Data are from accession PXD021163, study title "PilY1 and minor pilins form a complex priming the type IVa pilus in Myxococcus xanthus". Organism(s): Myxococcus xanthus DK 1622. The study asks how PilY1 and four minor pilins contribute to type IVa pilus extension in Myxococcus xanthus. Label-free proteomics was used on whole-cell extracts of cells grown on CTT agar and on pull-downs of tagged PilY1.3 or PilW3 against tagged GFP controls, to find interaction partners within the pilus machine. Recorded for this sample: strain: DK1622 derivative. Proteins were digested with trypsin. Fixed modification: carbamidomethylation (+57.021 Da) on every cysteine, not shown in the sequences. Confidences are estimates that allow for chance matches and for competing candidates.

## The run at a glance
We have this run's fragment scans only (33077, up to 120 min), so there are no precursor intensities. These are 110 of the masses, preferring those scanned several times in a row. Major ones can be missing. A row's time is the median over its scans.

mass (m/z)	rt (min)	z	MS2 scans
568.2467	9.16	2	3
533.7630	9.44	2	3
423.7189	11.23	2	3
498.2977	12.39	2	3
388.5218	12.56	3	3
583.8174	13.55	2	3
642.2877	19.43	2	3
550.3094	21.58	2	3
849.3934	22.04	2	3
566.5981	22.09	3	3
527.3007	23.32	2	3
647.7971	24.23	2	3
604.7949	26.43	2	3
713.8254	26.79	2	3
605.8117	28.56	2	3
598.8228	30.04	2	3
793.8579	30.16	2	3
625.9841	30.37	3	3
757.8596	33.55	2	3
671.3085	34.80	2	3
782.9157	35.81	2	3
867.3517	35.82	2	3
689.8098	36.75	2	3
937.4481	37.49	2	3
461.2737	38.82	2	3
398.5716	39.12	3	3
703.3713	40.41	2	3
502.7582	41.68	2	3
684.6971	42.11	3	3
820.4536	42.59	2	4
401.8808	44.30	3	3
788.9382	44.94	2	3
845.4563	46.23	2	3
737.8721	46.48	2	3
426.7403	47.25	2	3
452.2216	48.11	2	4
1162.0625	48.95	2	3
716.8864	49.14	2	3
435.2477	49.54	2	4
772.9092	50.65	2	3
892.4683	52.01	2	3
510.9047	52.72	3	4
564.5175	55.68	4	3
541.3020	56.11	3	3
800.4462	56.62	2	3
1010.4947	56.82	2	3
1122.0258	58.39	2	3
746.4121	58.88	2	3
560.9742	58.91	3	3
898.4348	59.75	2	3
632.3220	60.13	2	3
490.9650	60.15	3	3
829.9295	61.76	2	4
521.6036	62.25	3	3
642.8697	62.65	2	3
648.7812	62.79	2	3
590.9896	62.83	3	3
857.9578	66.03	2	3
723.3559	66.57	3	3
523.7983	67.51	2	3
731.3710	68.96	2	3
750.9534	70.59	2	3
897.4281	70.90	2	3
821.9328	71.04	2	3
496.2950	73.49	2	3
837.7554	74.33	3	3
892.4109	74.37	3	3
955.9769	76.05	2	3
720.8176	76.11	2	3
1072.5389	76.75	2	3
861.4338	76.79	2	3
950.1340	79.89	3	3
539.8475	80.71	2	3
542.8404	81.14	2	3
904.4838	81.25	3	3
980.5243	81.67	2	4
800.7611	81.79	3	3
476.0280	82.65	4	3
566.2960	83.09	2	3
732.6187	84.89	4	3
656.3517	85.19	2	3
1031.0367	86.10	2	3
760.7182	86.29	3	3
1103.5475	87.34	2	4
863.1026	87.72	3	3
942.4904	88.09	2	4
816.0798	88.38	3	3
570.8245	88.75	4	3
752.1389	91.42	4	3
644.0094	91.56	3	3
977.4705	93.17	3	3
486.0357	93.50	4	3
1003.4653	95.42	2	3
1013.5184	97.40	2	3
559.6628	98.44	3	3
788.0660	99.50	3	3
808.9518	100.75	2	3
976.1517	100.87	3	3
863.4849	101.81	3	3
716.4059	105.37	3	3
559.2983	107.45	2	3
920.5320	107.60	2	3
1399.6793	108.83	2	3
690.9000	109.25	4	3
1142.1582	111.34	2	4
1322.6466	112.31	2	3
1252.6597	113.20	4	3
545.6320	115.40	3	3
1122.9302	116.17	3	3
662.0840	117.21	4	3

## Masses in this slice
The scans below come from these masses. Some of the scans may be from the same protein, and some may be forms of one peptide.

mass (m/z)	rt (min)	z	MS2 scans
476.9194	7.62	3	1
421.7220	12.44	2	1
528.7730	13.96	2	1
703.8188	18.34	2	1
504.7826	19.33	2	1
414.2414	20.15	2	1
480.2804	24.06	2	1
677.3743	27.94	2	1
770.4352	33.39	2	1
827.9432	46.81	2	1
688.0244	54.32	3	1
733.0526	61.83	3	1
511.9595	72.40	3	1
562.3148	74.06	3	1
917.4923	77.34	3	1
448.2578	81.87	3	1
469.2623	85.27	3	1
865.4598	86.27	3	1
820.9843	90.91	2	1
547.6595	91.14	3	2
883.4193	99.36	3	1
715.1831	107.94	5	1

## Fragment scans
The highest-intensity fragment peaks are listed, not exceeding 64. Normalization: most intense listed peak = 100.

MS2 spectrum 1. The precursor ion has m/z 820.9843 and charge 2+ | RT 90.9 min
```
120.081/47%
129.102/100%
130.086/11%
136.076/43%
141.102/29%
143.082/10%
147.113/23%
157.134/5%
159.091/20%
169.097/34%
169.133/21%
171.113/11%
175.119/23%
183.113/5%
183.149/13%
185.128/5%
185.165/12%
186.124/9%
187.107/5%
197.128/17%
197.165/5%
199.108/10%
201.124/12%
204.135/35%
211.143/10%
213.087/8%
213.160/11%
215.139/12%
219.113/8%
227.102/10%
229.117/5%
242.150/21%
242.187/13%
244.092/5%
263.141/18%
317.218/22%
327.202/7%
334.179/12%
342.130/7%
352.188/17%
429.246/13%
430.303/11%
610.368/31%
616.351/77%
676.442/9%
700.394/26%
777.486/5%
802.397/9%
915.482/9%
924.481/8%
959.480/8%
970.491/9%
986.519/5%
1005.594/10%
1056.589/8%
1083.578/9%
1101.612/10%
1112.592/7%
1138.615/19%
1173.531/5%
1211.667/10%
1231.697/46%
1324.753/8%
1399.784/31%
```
Fragment assignments:
  147.113 y1
  204.135 y2
  317.218 y3
  430.303 y4
  676.442 y6
  777.486 y7
  1005.594 y9
  1231.697 y11
  616.351 y11^2+
  1399.784 y13
  700.394 y13^2+
  242.187 b2
  1112.592 b10
  1211.667 b11
  1324.753 b12
  129.102 y1-H2O
  130.086 y1-NH3
  186.124 y2-H2O
  187.107 y2-NH3
  342.130 int PED
  120.081 immonium F
Call: KLPAPEDLTFVLIGK (confidence 99%)
From: Peptidase, M16 (Pitrilysin) family (MXAN_0792, Q1DE68)

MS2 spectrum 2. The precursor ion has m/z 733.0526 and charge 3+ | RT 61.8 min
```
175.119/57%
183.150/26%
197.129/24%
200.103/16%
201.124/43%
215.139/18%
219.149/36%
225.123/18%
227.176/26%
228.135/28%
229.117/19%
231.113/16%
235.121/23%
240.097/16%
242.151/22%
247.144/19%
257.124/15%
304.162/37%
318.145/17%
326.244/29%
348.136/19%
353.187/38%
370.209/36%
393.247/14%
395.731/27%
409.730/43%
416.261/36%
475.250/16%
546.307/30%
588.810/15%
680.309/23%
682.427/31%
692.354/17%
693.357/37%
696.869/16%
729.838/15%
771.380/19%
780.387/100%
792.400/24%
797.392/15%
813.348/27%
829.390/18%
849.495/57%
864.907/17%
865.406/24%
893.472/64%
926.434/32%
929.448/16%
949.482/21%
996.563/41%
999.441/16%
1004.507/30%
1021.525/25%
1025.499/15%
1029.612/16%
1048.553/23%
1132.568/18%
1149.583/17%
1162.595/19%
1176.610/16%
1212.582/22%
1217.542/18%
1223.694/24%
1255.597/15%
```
Fragment assignments:
  393.247 y3
  197.129 y3^2+
  693.357 y6
  780.387 y7
  893.472 y8
  1021.525 y9
  1149.583 y10
  229.117 b2
  353.187 b6^2+
  409.730 b7^2+
  949.482 b8
  475.250 b8^2+
  1048.553 b9
  1176.610 b10
  588.810 b10^2+
  1004.507 y9-NH3
  1132.568 y10-NH3
  201.124 a2
  370.209 int QQL
  692.354 int PHNIMV
Call: DLKPHNIMVQQLSGQDFVK (confidence 99%)
From: non-specific serine/threonine protein kinase (MXAN_3338, Q1D736)

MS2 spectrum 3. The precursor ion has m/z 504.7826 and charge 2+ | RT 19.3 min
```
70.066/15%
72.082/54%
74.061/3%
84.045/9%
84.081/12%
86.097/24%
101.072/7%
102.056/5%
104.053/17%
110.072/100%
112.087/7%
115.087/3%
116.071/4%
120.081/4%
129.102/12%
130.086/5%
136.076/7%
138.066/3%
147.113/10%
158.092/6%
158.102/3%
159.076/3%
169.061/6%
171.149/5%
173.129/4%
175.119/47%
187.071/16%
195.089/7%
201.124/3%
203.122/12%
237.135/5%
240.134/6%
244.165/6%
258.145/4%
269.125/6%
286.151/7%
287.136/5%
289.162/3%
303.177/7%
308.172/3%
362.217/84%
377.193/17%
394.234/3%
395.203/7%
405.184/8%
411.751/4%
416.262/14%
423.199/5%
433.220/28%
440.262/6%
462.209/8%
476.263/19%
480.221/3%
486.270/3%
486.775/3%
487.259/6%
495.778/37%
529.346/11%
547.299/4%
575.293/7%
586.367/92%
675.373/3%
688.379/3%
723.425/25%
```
Fragment assignments:
  175.119 y1
  303.177 y2
  416.262 y3
  529.346 y4
  586.367 y5
  723.425 y6
  362.217 y6^2+
  411.751 y7^2+
  440.262 y8^2+
  187.071 b2
  423.199 b4
  480.221 b5
  158.092 y1-NH3
  286.151 y2-NH3
  169.061 b2-H2O
  405.184 b4-H2O
  462.209 b5-H2O
  575.293 b6-H2O
  688.379 b7-H2O
  102.056 a1
  159.076 a2
  258.145 a3
  395.203 a4
  495.778 precursor-H2O^2+
  195.089 int HG
  237.135 int VH
  308.172 int HGI
  72.082 immonium V
  84.045 immonium E-H2O
  86.097 immonium L/I
  101.072 immonium Q
  110.072 immonium H
  112.087 immonium R-NH3
Call: EGVHGIIQR (confidence 99%)
From: Peptidase, M16 (Pitrilysin) family (MXAN_0792, Q1DE68)

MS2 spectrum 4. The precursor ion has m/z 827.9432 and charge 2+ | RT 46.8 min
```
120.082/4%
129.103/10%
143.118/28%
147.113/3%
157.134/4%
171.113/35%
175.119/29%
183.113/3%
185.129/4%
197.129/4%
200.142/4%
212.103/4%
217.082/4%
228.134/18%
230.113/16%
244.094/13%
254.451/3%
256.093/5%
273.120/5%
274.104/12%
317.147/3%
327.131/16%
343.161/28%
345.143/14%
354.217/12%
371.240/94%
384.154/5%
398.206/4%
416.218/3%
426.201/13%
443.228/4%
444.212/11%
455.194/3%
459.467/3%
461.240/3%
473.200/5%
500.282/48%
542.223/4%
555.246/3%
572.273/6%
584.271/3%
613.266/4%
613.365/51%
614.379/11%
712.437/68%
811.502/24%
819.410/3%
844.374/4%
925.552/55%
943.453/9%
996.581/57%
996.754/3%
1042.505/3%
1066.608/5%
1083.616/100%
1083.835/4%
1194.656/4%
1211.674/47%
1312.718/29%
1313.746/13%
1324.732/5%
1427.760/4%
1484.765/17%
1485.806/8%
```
Fragment assignments:
  175.119 y1
  371.240 y3
  500.282 y4
  613.365 y5
  712.437 y6
  811.502 y7
  925.552 y8
  996.581 y9
  1083.616 y10
  1211.674 y11
  1312.718 y12
  1427.760 y13
  1484.765 y14
  171.113 b2
  228.134 b3
  343.161 b4
  444.212 b5
  572.273 b6
  844.374 b9
  943.453 b10
  1042.505 b11
  354.217 y3-NH3
  1194.656 y11-NH3
  426.201 b5-H2O
  555.246 b6-NH3
  143.118 a2
  200.142 a3
  197.129 int PV
  212.103 int TQ-H2O
  217.082 int DT
  230.113 int TQ
  244.094 int AGD
  256.093 int GDT-H2O
  273.120 int SAN
  274.104 int GDT
  317.147 int TQS
  327.131 int DTQ-H2O
  345.143 int DTQ
Call: VAGDTQSANVVLEPVR (confidence 99%)
From: non-specific serine/threonine protein kinase (MXAN_3338, Q1D736)

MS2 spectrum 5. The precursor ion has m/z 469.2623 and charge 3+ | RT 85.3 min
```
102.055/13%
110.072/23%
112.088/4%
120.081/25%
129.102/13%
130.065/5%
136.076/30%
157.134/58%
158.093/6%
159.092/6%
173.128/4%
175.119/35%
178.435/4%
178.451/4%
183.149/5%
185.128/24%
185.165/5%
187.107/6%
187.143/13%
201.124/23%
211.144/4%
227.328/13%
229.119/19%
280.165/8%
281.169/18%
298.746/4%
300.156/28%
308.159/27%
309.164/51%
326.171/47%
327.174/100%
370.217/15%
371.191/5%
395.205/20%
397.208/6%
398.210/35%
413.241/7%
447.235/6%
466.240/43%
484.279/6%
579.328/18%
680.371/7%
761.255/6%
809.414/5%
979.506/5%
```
Fragment assignments:
  175.119 y1
  395.205 y3
  466.240 y4
  579.328 y5
  680.371 y6
  809.414 y7
  185.128 b2
  300.156 b3
  413.241 b4
  484.279 b5
  158.093 y1-NH3
  157.134 a2
  102.055 immonium E
  112.088 immonium R-NH3
  136.076 immonium Y
Call: AIDLALETLAGYR (confidence 99%)
From: Peptidase, M16 (Pitrilysin) family (MXAN_0792, Q1DE68)

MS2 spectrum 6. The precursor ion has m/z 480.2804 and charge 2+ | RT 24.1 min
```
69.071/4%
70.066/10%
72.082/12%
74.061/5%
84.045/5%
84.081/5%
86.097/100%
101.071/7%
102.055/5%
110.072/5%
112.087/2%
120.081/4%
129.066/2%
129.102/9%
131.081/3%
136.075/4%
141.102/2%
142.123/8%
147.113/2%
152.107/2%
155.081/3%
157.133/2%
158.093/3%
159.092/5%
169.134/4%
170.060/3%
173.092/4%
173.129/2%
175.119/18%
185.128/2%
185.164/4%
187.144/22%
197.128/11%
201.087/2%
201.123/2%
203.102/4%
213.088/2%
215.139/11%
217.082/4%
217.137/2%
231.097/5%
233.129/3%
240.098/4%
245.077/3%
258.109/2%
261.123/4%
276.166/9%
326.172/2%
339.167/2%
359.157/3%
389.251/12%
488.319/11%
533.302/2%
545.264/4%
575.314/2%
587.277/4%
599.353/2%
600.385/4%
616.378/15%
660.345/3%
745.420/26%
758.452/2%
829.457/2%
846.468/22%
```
Fragment assignments:
  175.119 y1
  276.166 y2
  389.251 y3
  488.319 y4
  616.378 y5
  745.420 y6
  846.468 y7
  215.139 b2
  158.093 y1-NH3
  599.353 y5-NH3
  197.128 b2-H2O
  326.172 b3-H2O
  187.144 a2
  203.102 int TE-CO
  213.088 int TE-H2O
  231.097 int TE
  240.098 int EQ-H2O
  258.109 int EQ
  359.157 int TEQ
  72.082 immonium V
  74.061 immonium T
  84.045 immonium E-H2O
  86.097 immonium L/I
  101.071 immonium Q
  102.055 immonium E
  112.087 immonium R-NH3
Call: ITEQVITR (confidence 99%)
From: ATP-dependent Clp protease ATP-binding subunit ClpX (clpX, Q1D541)

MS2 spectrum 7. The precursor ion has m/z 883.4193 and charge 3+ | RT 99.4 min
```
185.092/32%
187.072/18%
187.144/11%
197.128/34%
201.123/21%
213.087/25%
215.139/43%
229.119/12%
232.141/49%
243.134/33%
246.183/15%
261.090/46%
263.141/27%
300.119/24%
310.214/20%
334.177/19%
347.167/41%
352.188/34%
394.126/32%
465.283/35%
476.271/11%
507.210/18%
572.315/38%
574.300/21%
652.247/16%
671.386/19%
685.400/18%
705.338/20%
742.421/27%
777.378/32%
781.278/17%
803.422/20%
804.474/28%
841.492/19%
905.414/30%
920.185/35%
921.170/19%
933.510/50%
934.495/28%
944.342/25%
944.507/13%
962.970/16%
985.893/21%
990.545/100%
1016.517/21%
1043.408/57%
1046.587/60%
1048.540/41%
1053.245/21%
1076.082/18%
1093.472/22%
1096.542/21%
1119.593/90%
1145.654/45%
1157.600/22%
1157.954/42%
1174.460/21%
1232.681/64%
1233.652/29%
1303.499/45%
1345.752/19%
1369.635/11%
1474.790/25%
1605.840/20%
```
Fragment assignments:
  246.183 y2
  476.271 y4
  804.474 y7
  933.510 y8
  990.545 y9
  1119.593 y10
  1232.681 y11
  1345.752 y12
  1474.790 y13
  1605.840 y14
  803.422 y14^2+
  934.495 y16^2+
  185.092 b2
  300.119 b3
  781.278 b7
  944.342 b8
  1043.408 b9
  1174.460 b10
  1303.499 b11
Call: SPDGTCYYVMELLEGESLKETVK (confidence 99%)
From: non-specific serine/threonine protein kinase (MXAN_3338, Q1D736)

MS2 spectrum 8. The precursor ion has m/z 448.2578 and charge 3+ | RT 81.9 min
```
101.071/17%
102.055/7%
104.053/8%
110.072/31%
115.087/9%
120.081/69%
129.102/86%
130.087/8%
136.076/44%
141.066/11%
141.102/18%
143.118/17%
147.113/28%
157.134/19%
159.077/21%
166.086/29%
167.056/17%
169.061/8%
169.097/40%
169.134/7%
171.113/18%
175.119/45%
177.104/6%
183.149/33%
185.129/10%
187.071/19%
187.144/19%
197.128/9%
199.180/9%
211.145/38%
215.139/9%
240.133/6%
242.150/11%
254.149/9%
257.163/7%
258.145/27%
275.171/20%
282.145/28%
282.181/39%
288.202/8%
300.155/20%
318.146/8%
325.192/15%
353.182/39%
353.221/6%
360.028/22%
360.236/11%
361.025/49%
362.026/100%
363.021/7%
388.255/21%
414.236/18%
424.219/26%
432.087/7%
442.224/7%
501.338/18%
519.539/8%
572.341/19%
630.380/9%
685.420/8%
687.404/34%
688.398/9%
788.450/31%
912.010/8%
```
Fragment assignments:
  147.113 y1
  275.171 y2
  388.255 y3
  501.338 y4
  630.380 y5
  687.404 y6
  788.450 y7
  187.071 b2
  300.155 b3
  129.102 y1-H2O
  130.087 y1-NH3
  257.163 y2-H2O
  258.145 y2-NH3
  169.061 b2-H2O
  282.145 b3-H2O
  353.182 b4-H2O
  424.219 b5-H2O
  102.055 a1
  159.077 a2
  242.150 int GLA
  101.071 immonium Q
Call: EGLAALTGELLQK (confidence 99%)
From: Peptidase, M16 (Pitrilysin) family (MXAN_0792, Q1DE68)

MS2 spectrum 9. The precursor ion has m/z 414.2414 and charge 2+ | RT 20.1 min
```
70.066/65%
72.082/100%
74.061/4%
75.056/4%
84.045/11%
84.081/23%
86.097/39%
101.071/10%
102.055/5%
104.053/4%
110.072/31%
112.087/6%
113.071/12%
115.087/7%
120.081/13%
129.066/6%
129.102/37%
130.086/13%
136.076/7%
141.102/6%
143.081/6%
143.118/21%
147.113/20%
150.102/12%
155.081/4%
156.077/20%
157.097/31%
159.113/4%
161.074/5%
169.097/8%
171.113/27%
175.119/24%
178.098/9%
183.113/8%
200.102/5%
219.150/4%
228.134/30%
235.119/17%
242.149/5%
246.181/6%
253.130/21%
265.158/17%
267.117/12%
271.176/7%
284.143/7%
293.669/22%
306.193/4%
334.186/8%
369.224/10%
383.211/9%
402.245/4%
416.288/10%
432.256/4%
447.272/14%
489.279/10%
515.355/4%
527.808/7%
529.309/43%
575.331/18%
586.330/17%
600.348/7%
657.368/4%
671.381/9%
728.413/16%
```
Fragment assignments:
  175.119 y1
  432.256 y4
  529.309 y5
  265.158 y5^2+
  600.348 y6
  671.381 y7
  157.097 b2
  228.134 b3
  129.102 a2
  101.071 int GA-CO
  115.087 int AA-CO
  129.066 int GA
  141.102 int AP-CO
  143.081 int AA
  143.118 int LG-CO
  169.097 int AP
  171.113 int LG
  200.102 int GAA
  70.066 immonium P
  72.082 immonium V
  86.097 immonium L/I
  112.087 immonium R-NH3
Call: VGAAPSLGR (confidence 99%)
From: non-specific serine/threonine protein kinase (MXAN_3338, Q1D736)

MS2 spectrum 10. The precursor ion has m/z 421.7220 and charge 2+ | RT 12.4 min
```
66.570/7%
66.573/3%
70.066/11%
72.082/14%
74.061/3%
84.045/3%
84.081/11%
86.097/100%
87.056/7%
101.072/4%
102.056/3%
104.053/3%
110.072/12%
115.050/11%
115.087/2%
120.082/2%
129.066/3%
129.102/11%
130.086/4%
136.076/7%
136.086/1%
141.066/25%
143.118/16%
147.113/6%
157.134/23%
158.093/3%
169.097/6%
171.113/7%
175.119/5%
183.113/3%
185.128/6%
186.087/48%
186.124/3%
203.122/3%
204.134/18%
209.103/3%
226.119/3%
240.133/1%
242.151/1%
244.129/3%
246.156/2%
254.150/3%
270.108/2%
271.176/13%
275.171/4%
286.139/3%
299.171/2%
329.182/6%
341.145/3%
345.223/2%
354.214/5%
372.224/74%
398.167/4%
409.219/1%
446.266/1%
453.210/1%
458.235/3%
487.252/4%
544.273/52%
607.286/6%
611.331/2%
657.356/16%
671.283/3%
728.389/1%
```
Fragment assignments:
  147.113 y1
  204.134 y2
  275.171 y3
  372.224 y4
  487.252 y5
  244.129 y5^2+
  544.273 y6
  657.356 y7
  329.182 y7^2+
  728.389 y8
  115.050 b2
  186.087 b3
  299.171 b4
  129.102 y1-H2O
  130.086 y1-NH3
  186.124 y2-H2O
  354.214 y4-H2O
  453.210 b6-H2O
  87.056 a2
  158.093 a3
  271.176 a4
  101.072 int GA-CO
  129.066 int GA
  143.118 int LG-CO
  157.134 int AL-CO
  169.097 int PA
  171.113 int LG
  185.128 int AL
  226.119 int PAG
  242.151 int GAL
  270.108 int GDP
  286.139 int LGD
  341.145 int GDPA
  70.066 immonium P
  84.081 immonium K-NH3
  86.097 immonium L/I
Call: GGALGDPAGK (confidence 99%)
From: Peptidase, M16 (Pitrilysin) family (MXAN_0792, Q1DE68)

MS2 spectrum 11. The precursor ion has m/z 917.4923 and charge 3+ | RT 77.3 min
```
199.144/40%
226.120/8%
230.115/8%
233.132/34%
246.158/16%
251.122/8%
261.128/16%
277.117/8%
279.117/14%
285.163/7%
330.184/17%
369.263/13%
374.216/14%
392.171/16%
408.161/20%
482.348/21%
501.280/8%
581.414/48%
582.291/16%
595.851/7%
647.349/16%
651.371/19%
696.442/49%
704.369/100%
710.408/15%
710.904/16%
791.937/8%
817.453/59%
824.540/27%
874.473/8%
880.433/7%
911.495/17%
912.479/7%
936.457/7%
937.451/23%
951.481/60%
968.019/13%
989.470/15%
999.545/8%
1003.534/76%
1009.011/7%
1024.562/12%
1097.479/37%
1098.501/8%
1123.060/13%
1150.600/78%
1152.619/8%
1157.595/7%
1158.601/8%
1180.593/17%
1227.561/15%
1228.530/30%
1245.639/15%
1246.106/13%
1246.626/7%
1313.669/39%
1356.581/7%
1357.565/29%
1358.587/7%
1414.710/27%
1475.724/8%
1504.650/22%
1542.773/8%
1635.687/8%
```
Fragment assignments:
  647.349 y6
  704.369 y7
  817.453 y8
  1003.534 y9
  1150.600 y10
  1313.669 y11
  1414.710 y12
  1542.773 y13
  369.263 b3
  482.348 b4
  581.414 b5
  696.442 b6
  824.540 b7
  874.473 b15^2+
  595.851 b11-H2O^2+
  710.408 b13-H2O^2+
  791.937 b14-H2O^2+
  911.495 precursor-H2O^3+
  230.115 int TQ
  710.904 b13-H2O^2+ isotope
Call: RVLLVDKPDATQTYFWIGNTGISR (confidence 99%)
From: Peptidase, M16 (Pitrilysin) family (MXAN_0792, Q1DE68)

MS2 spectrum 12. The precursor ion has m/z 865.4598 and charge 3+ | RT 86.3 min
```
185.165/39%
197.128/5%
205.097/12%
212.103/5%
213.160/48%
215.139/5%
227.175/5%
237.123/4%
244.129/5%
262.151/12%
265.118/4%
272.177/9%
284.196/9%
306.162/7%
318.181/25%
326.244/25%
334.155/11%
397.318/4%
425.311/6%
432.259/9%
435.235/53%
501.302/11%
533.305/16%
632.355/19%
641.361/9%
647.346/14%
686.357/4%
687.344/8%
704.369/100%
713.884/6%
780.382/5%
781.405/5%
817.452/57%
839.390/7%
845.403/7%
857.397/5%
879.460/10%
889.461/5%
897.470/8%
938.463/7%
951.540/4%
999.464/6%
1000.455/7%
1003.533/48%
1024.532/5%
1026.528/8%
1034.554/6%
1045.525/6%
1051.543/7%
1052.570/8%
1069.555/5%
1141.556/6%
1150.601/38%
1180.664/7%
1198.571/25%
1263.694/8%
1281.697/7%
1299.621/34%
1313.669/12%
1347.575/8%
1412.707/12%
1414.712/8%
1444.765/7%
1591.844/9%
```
Against scan 11, this peptide measures about 156.10 Da lighter. Shared peaks include that scan's y6, y7, y8, y9, y10, y11 and y12. Moved by the same mass: scan 11's b3 to 213.160 (b2 here), b4 to 326.244 (b3 here), b5 to 425.311 (b4 here).
Fragment assignments:
  262.151 y2
  432.259 y4
  533.305 y5
  647.346 y6
  704.369 y7
  817.452 y8
  1003.533 y9
  1150.601 y10
  1313.669 y11
  1414.712 y12
  213.160 b2
  326.244 b3
  425.311 b4
  951.540 b9
  1180.664 b11
  1281.697 b12
  641.361 b12^2+
  1444.765 b13
  1591.844 b14
  889.461 b15^2+
  686.357 y7-H2O
  687.344 y7-NH3
  1263.694 b12-H2O
  632.355 b12-H2O^2+
  713.884 b13-H2O^2+
  185.165 a2
  397.318 a4
  227.175 int LL
  237.123 int TY-CO
  244.129 int DK
  265.118 int TY
  306.162 int FW-CO
  334.155 int FW
Call: VLLVDKPDATQTYFWIGNTGISR (confidence 99%)
From: Peptidase, M16 (Pitrilysin) family (MXAN_0792, Q1DE68)

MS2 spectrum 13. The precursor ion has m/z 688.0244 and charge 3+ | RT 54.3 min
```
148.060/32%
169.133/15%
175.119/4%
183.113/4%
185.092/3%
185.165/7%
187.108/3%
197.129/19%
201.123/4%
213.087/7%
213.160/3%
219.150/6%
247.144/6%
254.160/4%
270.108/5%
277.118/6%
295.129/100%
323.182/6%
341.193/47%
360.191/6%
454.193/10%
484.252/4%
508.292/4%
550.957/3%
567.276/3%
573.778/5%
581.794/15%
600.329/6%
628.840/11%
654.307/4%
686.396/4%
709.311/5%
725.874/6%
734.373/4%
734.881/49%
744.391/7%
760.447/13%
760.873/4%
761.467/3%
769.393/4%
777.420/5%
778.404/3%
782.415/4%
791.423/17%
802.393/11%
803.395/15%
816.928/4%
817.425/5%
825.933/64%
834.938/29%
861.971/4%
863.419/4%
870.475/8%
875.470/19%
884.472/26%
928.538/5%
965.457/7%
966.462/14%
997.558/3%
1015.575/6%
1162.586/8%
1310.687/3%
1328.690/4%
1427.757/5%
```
Fragment assignments:
  148.060 y1
  295.129 y2
  863.419 y8
  185.092 b2
  341.193 b3
  760.447 b7
  928.538 b9
  1015.575 b10
  508.292 b10^2+
  600.329 b12^2+
  628.840 b13^2+
  734.881 b15^2+
  791.423 b16^2+
  834.938 b17^2+
  884.472 b18^2+
  277.118 y2-H2O
  323.182 b3-H2O
  997.558 b10-H2O
  725.874 b15-H2O^2+
  782.415 b16-H2O^2+
  825.933 b17-H2O^2+
  875.470 b18-H2O^2+
  183.113 int IS-H2O
  187.108 int SV
  201.123 int IS
  213.087 int PD
  219.150 int VF-CO
  247.144 int VF
  254.160 int PR
  270.108 int GPD
  454.193 int PSGPD
  567.276 int PSGPDI
Call: SPRPPPKPASPSGPDISVFE (confidence 99%)
From: non-specific serine/threonine protein kinase (MXAN_3338, Q1D736)

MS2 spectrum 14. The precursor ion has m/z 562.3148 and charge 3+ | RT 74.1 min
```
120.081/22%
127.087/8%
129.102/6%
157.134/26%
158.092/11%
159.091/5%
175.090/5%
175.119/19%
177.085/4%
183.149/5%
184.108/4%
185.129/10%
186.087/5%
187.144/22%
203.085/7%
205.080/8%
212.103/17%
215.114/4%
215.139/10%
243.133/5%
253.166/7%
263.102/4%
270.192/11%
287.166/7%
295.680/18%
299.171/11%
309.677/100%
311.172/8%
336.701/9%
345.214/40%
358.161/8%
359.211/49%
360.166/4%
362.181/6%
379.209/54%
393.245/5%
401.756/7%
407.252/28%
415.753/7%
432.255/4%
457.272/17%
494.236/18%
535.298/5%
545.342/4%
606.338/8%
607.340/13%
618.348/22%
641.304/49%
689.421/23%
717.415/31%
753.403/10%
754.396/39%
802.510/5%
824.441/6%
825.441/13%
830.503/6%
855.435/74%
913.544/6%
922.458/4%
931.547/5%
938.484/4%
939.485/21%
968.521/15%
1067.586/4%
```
Fragment assignments:
  175.119 y1
  379.209 y3
  494.236 y4
  641.304 y5
  855.435 y7
  968.521 y8
  1067.586 y9
  270.192 b2
  407.252 b3
  618.348 b5
  309.677 b5^2+
  717.415 b6
  359.211 b6^2+
  830.503 b7
  415.753 b7^2+
  931.547 b8
  158.092 y1-NH3
  215.114 y2-NH3
  362.181 y3-NH3
  253.166 b2-NH3
  127.087 b2-NH3^2+
  913.544 b8-H2O
  457.272 b8-H2O^2+
  689.421 a6
  184.108 int PN-CO
  187.144 int IT-CO
  212.103 int PN
  215.139 int IT
  263.102 int FD
  311.172 int PNV
  120.081 immonium F
Call: LRHPNVITIFDFGR (confidence 99%)
From: non-specific serine/threonine protein kinase (MXAN_3338, Q1D736)
Probably mixed in: ALNAFANVFR (2+, m/z 561.81): b2 185.129, b3 299.171, y4 535.298, y5 606.338, y6 753.403, y7 824.441, y8 938.484

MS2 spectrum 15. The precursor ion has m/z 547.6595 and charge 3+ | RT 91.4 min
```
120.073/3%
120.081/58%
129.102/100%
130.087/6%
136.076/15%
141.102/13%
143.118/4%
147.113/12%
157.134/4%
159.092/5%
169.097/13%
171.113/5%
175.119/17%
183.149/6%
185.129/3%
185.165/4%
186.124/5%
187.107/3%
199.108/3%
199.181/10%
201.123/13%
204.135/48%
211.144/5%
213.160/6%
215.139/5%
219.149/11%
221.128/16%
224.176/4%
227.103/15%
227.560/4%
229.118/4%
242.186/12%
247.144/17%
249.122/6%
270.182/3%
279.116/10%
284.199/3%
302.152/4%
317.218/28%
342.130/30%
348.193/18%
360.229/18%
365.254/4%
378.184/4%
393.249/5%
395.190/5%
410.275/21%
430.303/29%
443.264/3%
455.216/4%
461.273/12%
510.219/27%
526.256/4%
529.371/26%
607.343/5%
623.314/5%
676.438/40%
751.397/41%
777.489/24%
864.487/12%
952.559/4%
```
The same neutral mass as scan 1, at another charge and at about the same time. The peaks in common include scan 1's b2, y1, y2, y3, y4, y6 and y7.
Fragment assignments:
  147.113 y1
  204.135 y2
  317.218 y3
  430.303 y4
  529.371 y5
  676.438 y6
  777.489 y7
  242.186 b2
  410.275 b4
  751.397 b7
  864.487 b8
  129.102 y1-H2O
  130.087 y1-NH3
  186.124 y2-H2O
  187.107 y2-NH3
  607.343 y11-H2O^2+
  224.176 b2-H2O
  393.249 b4-NH3
  141.102 int PA-CO
  143.118 int IG-CO
  169.097 int PA
  171.113 int IG
  183.149 int LP-CO
  185.165 int VL-CO
  199.108 int PE-CO
  201.123 int DL-CO
  211.144 int LP
  213.160 int VL
  215.139 int LT
  219.149 int FV-CO
  221.128 int TF-CO
  227.103 int PE
  229.118 int DL
  247.144 int FV
  249.122 int TF
  284.199 int LIG
  342.130 int PED
  348.193 int TFV
  360.229 int FVL
  395.190 int PAPE
  455.216 int PEDL
  461.273 int LTFV
  510.219 int PAPED
  120.081 immonium F
Call: KLPAPEDLTFVLIGK (confidence 99%)
From: Peptidase, M16 (Pitrilysin) family (MXAN_0792, Q1DE68)

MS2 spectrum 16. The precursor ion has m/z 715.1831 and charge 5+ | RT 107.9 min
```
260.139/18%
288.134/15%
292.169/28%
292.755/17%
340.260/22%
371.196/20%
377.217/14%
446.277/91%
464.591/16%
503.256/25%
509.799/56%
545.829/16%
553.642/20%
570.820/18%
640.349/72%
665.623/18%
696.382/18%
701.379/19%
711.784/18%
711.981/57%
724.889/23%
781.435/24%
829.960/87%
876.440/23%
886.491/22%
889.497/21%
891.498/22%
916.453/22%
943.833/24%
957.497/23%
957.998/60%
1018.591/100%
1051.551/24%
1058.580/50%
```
Fragment assignments:
  446.277 y4
  292.169 y5^2+
  640.349 y6
  377.217 y7^2+
  1058.580 y10
  696.382 y13^2+
  464.591 y13^3+
  724.889 y14^2+
  781.435 y15^2+
  829.960 y16^2+
  553.642 y16^3+
  886.491 y17^2+
  916.453 b8
  957.497 b16^2+
  570.820 y11-NH3^2+
  711.784 precursor-NH3^5+
  260.139 int TW-CO
  288.134 int TW
  371.196 int LEQ
  711.981 precursor-NH3^5+ isotope
Call: KTWNTLGDYLTHLEQLPLGPHVASFLGHSALR (confidence 90%)
From: Amidohydrolase 3 domain-containing protein (MXAN_2223, Q1DA79)

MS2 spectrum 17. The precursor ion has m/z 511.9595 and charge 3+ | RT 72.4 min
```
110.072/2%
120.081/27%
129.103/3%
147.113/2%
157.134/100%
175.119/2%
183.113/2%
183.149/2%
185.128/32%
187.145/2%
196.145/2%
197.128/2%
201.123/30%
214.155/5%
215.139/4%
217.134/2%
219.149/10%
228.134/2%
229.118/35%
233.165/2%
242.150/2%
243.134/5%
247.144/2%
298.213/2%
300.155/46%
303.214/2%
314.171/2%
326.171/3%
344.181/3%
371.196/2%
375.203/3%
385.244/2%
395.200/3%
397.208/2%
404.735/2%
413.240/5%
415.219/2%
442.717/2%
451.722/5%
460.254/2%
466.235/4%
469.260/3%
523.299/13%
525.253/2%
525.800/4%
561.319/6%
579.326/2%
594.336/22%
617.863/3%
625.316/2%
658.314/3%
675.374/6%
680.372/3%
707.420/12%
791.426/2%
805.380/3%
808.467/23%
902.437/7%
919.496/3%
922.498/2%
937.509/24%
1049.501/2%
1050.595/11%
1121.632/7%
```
Against scan 5, the neutral mass is about 128.09 Da heavier. The peaks in common include that scan's b2, b3 and b4. Moved by the same mass: scan 5's y1 to 303.214 (y2 here), y3 to 523.299 (y4 here), y4 to 594.336 (y5 here), y5 to 707.420 (y6 here), y6 to 808.467 (y7 here).
Fragment assignments:
  147.113 y1
  303.214 y2
  523.299 y4
  594.336 y5
  707.420 y6
  808.467 y7
  404.735 y7^2+
  937.509 y8
  469.260 y8^2+
  1050.595 y9
  525.800 y9^2+
  1121.632 y10
  561.319 y10^2+
  617.863 y11^2+
  675.374 y12^2+
  185.128 b2
  300.155 b3
  413.240 b4
  129.103 y1-H2O
  919.496 y8-H2O
  460.254 y8-H2O^2+
  157.134 a2
  385.244 a4
  187.145 int TL-CO
  197.128 int TL-H2O
  201.123 int ID-CO
  215.139 int TL
  229.118 int ID
  242.150 int LAG
  243.134 int LE
  298.213 int LAL
  314.171 int ALE
  326.171 int LET-H2O
  344.181 int LET
  415.219 int ALET
Call: AIDLALETLAGYRK (confidence 99%)
From: Peptidase, M16 (Pitrilysin) family (MXAN_0792, Q1DE68)

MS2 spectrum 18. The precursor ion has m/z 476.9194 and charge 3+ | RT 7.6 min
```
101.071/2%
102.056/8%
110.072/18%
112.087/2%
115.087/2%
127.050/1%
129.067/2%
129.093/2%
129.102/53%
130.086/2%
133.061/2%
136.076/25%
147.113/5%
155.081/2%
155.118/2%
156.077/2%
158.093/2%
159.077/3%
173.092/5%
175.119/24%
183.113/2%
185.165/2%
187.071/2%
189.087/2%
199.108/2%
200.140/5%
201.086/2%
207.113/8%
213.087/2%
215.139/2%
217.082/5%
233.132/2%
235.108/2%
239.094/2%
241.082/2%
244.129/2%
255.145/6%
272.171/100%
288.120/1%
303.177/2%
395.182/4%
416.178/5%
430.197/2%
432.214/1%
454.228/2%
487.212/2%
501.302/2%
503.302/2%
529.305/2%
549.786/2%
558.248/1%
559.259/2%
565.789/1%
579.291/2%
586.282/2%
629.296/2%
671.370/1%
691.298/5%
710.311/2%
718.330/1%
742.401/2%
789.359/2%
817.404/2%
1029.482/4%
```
Fragment assignments:
  175.119 y1
  272.171 y2
  200.140 b2
  529.305 b5
  671.370 b7
  742.401 b8
  579.291 b12^2+
  158.093 y1-NH3
  255.145 y2-NH3
  183.113 b2-NH3
  501.302 a5
  288.120 int ASE
  416.178 int KDGD
  102.056 immonium E
  112.087 immonium R-NH3
Call: KASEIAAAKDGDPR (confidence 90%)
From: Peptidase, M16 (Pitrilysin) family (MXAN_0792, Q1DE68)

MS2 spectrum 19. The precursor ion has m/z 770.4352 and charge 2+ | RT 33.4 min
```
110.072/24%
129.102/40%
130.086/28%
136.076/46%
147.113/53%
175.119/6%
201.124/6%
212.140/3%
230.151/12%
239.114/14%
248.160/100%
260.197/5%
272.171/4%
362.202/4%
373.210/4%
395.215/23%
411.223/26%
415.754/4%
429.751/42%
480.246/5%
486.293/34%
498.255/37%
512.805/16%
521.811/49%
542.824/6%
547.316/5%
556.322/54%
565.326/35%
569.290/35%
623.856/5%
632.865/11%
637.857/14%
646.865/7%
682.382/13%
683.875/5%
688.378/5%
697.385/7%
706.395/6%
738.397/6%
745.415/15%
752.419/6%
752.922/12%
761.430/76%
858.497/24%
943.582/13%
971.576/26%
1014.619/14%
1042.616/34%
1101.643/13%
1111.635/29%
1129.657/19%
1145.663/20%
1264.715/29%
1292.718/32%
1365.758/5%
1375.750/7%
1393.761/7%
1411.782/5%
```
Fragment assignments:
  147.113 y1
  248.160 y2
  411.223 y3
  498.255 y4
  569.290 y5
  682.382 y6
  1145.663 y11
  239.114 b2
  395.215 b3
  745.415 b7
  373.210 b7^2+
  858.497 b8
  429.751 b8^2+
  971.576 b9
  486.293 b9^2+
  1042.616 b10
  521.811 b10^2+
  1129.657 b11
  565.326 b11^2+
  1292.718 b12
  646.865 b12^2+
  1393.761 b13
  697.385 b13^2+
  129.102 y1-H2O
  130.086 y1-NH3
  230.151 y2-H2O
  480.246 y4-H2O
  512.805 b10-H2O^2+
  1111.635 b11-H2O
  556.322 b11-H2O^2+
  637.857 b12-H2O^2+
  1375.750 b13-H2O
  688.378 b13-H2O^2+
  943.582 a9
  1014.619 a10
  1264.715 a12
  1365.758 a13
  761.430 precursor-H2O^2+
  110.072 immonium H
  136.076 immonium Y
Call: HTRPGPVIIASYTK (confidence 99%)
From: Peptidase, M16 (Pitrilysin) family (MXAN_0792, Q1DE68)

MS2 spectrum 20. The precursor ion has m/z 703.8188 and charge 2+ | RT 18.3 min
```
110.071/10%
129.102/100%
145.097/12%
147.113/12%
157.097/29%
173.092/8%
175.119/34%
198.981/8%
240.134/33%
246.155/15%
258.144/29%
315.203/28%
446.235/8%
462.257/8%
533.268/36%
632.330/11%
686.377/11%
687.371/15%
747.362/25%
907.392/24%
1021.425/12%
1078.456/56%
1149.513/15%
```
Fragment assignments:
  175.119 y1
  246.155 y2
  446.235 y4
  533.268 y5
  632.330 y6
  747.362 y7
  907.392 y8
  1078.456 y10
  157.097 b2
  258.144 b3
  240.134 b3-H2O
  129.102 a2
  145.097 int TA-CO
  173.092 int TA
Call: GVTAGNCDVSAEAR (confidence 99%)
From: Uncharacterized protein (MXAN_3244, Q1D7D0)

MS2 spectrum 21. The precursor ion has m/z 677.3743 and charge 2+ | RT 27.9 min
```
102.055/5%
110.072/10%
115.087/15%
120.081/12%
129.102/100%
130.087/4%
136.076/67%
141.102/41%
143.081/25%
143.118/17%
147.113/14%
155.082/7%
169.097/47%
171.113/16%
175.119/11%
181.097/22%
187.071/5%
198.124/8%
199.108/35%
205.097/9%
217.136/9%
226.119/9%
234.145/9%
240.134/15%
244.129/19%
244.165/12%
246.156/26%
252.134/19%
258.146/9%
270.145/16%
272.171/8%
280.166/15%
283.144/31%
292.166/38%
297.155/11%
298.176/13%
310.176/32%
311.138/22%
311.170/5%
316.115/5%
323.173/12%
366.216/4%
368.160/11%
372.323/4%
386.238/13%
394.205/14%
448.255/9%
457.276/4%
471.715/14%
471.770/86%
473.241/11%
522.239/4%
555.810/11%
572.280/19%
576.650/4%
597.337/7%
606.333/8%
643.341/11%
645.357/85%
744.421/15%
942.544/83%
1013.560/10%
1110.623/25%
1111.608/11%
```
Fragment assignments:
  147.113 y1
  234.145 y2
  645.357 y7
  744.421 y8
  471.770 y10^2+
  1013.560 y11
  1110.623 y12
  555.810 y12^2+
  606.333 y13^2+
  143.081 b2
  244.129 b3
  129.102 y1-H2O
  130.087 y1-NH3
  597.337 y13-H2O^2+
  226.119 b3-H2O
  323.173 b4-H2O
  394.205 b5-H2O
  115.087 a2
  252.134 int ATP-H2O
  270.145 int ATP
  280.166 int PTV-H2O
  298.176 int PTV
Call: AATPAPTVPATAASK (confidence 99%)
From: Peptidase, M16 (Pitrilysin) family (MXAN_0792, Q1DE68)

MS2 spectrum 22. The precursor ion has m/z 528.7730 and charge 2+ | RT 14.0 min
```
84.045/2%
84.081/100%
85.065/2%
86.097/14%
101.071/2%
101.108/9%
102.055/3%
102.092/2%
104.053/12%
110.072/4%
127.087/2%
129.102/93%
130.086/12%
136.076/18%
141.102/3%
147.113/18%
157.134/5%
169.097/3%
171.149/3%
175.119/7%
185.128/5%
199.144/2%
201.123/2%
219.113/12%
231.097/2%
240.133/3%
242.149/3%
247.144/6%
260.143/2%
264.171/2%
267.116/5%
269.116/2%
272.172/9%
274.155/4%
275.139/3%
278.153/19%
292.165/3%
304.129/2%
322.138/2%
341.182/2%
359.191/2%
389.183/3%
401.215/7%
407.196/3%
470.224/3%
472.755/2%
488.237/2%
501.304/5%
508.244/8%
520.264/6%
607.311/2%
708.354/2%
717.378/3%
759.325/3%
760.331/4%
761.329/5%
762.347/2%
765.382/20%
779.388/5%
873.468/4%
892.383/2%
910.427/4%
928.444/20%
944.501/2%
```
Fragment assignments:
  147.113 y1
  278.153 y2
  407.196 y3
  508.244 y4
  607.311 y5
  708.354 y6
  765.382 y7
  928.444 y8
  292.165 b2
  779.388 b7
  910.427 b8
  129.102 y1-H2O
  130.086 y1-NH3
  260.143 y2-H2O
  389.183 y3-H2O
  274.155 b2-H2O
  275.139 b2-NH3
  101.108 a1
  264.171 a2
  520.264 precursor-NH3^2+
  304.129 int YGT-H2O
  322.138 int YGT
  359.191 int GTVT
  84.045 immonium E-H2O
  84.081 immonium K-NH3
  102.055 immonium E
  104.053 immonium M
  136.076 immonium Y
Call: KYGTVTEMK (confidence 99%)
From: Peptidase, M16 (Pitrilysin) family (MXAN_0792, Q1DE68)

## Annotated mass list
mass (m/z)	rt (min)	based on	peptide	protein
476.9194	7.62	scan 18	KASEIAAAKDGDPR	Peptidase, M16 (Pitrilysin) family (Q1DE68)
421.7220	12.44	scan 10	GGALGDPAGK	Peptidase, M16 (Pitrilysin) family (Q1DE68)
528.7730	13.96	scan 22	KYGTVTEMK	Peptidase, M16 (Pitrilysin) family (Q1DE68)
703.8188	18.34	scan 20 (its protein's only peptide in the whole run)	GVTAGNCDVSAEAR	Uncharacterized protein (Q1D7D0) (rests on one peptide)
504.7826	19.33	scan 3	EGVHGIIQR	Peptidase, M16 (Pitrilysin) family (Q1DE68)
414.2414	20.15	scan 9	VGAAPSLGR	non-specific serine/threonine protein kinase (Q1D736)
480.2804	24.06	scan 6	ITEQVITR	clpX
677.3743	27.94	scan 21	AATPAPTVPATAASK	Peptidase, M16 (Pitrilysin) family (Q1DE68)
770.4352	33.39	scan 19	HTRPGPVIIASYTK	Peptidase, M16 (Pitrilysin) family (Q1DE68)
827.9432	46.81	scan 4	VAGDTQSANVVLEPVR	non-specific serine/threonine protein kinase (Q1D736)
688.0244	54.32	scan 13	SPRPPPKPASPSGPDISVFE	non-specific serine/threonine protein kinase (Q1D736)
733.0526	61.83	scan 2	DLKPHNIMVQQLSGQDFVK	non-specific serine/threonine protein kinase (Q1D736)
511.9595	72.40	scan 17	AIDLALETLAGYRK	Peptidase, M16 (Pitrilysin) family (Q1DE68)
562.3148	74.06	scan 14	LRHPNVITIFDFGR	non-specific serine/threonine protein kinase (Q1D736)
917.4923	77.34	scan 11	RVLLVDKPDATQTYFWIGNTGISR	Peptidase, M16 (Pitrilysin) family (Q1DE68)
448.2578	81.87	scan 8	EGLAALTGELLQK	Peptidase, M16 (Pitrilysin) family (Q1DE68)
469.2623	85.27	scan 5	AIDLALETLAGYR	Peptidase, M16 (Pitrilysin) family (Q1DE68)
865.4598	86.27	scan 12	VLLVDKPDATQTYFWIGNTGISR	Peptidase, M16 (Pitrilysin) family (Q1DE68)
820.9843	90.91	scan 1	KLPAPEDLTFVLIGK	Peptidase, M16 (Pitrilysin) family (Q1DE68)
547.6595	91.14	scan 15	KLPAPEDLTFVLIGK	Peptidase, M16 (Pitrilysin) family (Q1DE68)
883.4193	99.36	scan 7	SPDGTCYYVMELLEGESLKETVK	non-specific serine/threonine protein kinase (Q1D736)
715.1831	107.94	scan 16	KTWNTLGDYLTHLEQLPLGPHVASFLGHSALR	Amidohydrolase 3 domain-containing protein (Q1DA79)

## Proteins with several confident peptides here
- Scans 1, 3, 5, 8, 10, 11, 12, 15, 17, 18, 19, 21 and 22: 12 peptides of Peptidase, M16 (Pitrilysin) family (MXAN_0792, Q1DE68). These scans cover residues 77-99, 168-181, 257-271, 274-297, 341-354, 361-374, 433-456 and 466-474 of its 486 residues.
- Scans 2, 4, 7, 9, 13 and 14: 6 peptides of non-specific serine/threonine protein kinase (MXAN_3338, Q1D736). These scans cover residues 61-97, 130-148, 319-327, 495-510 and 517-536 of its 536 residues.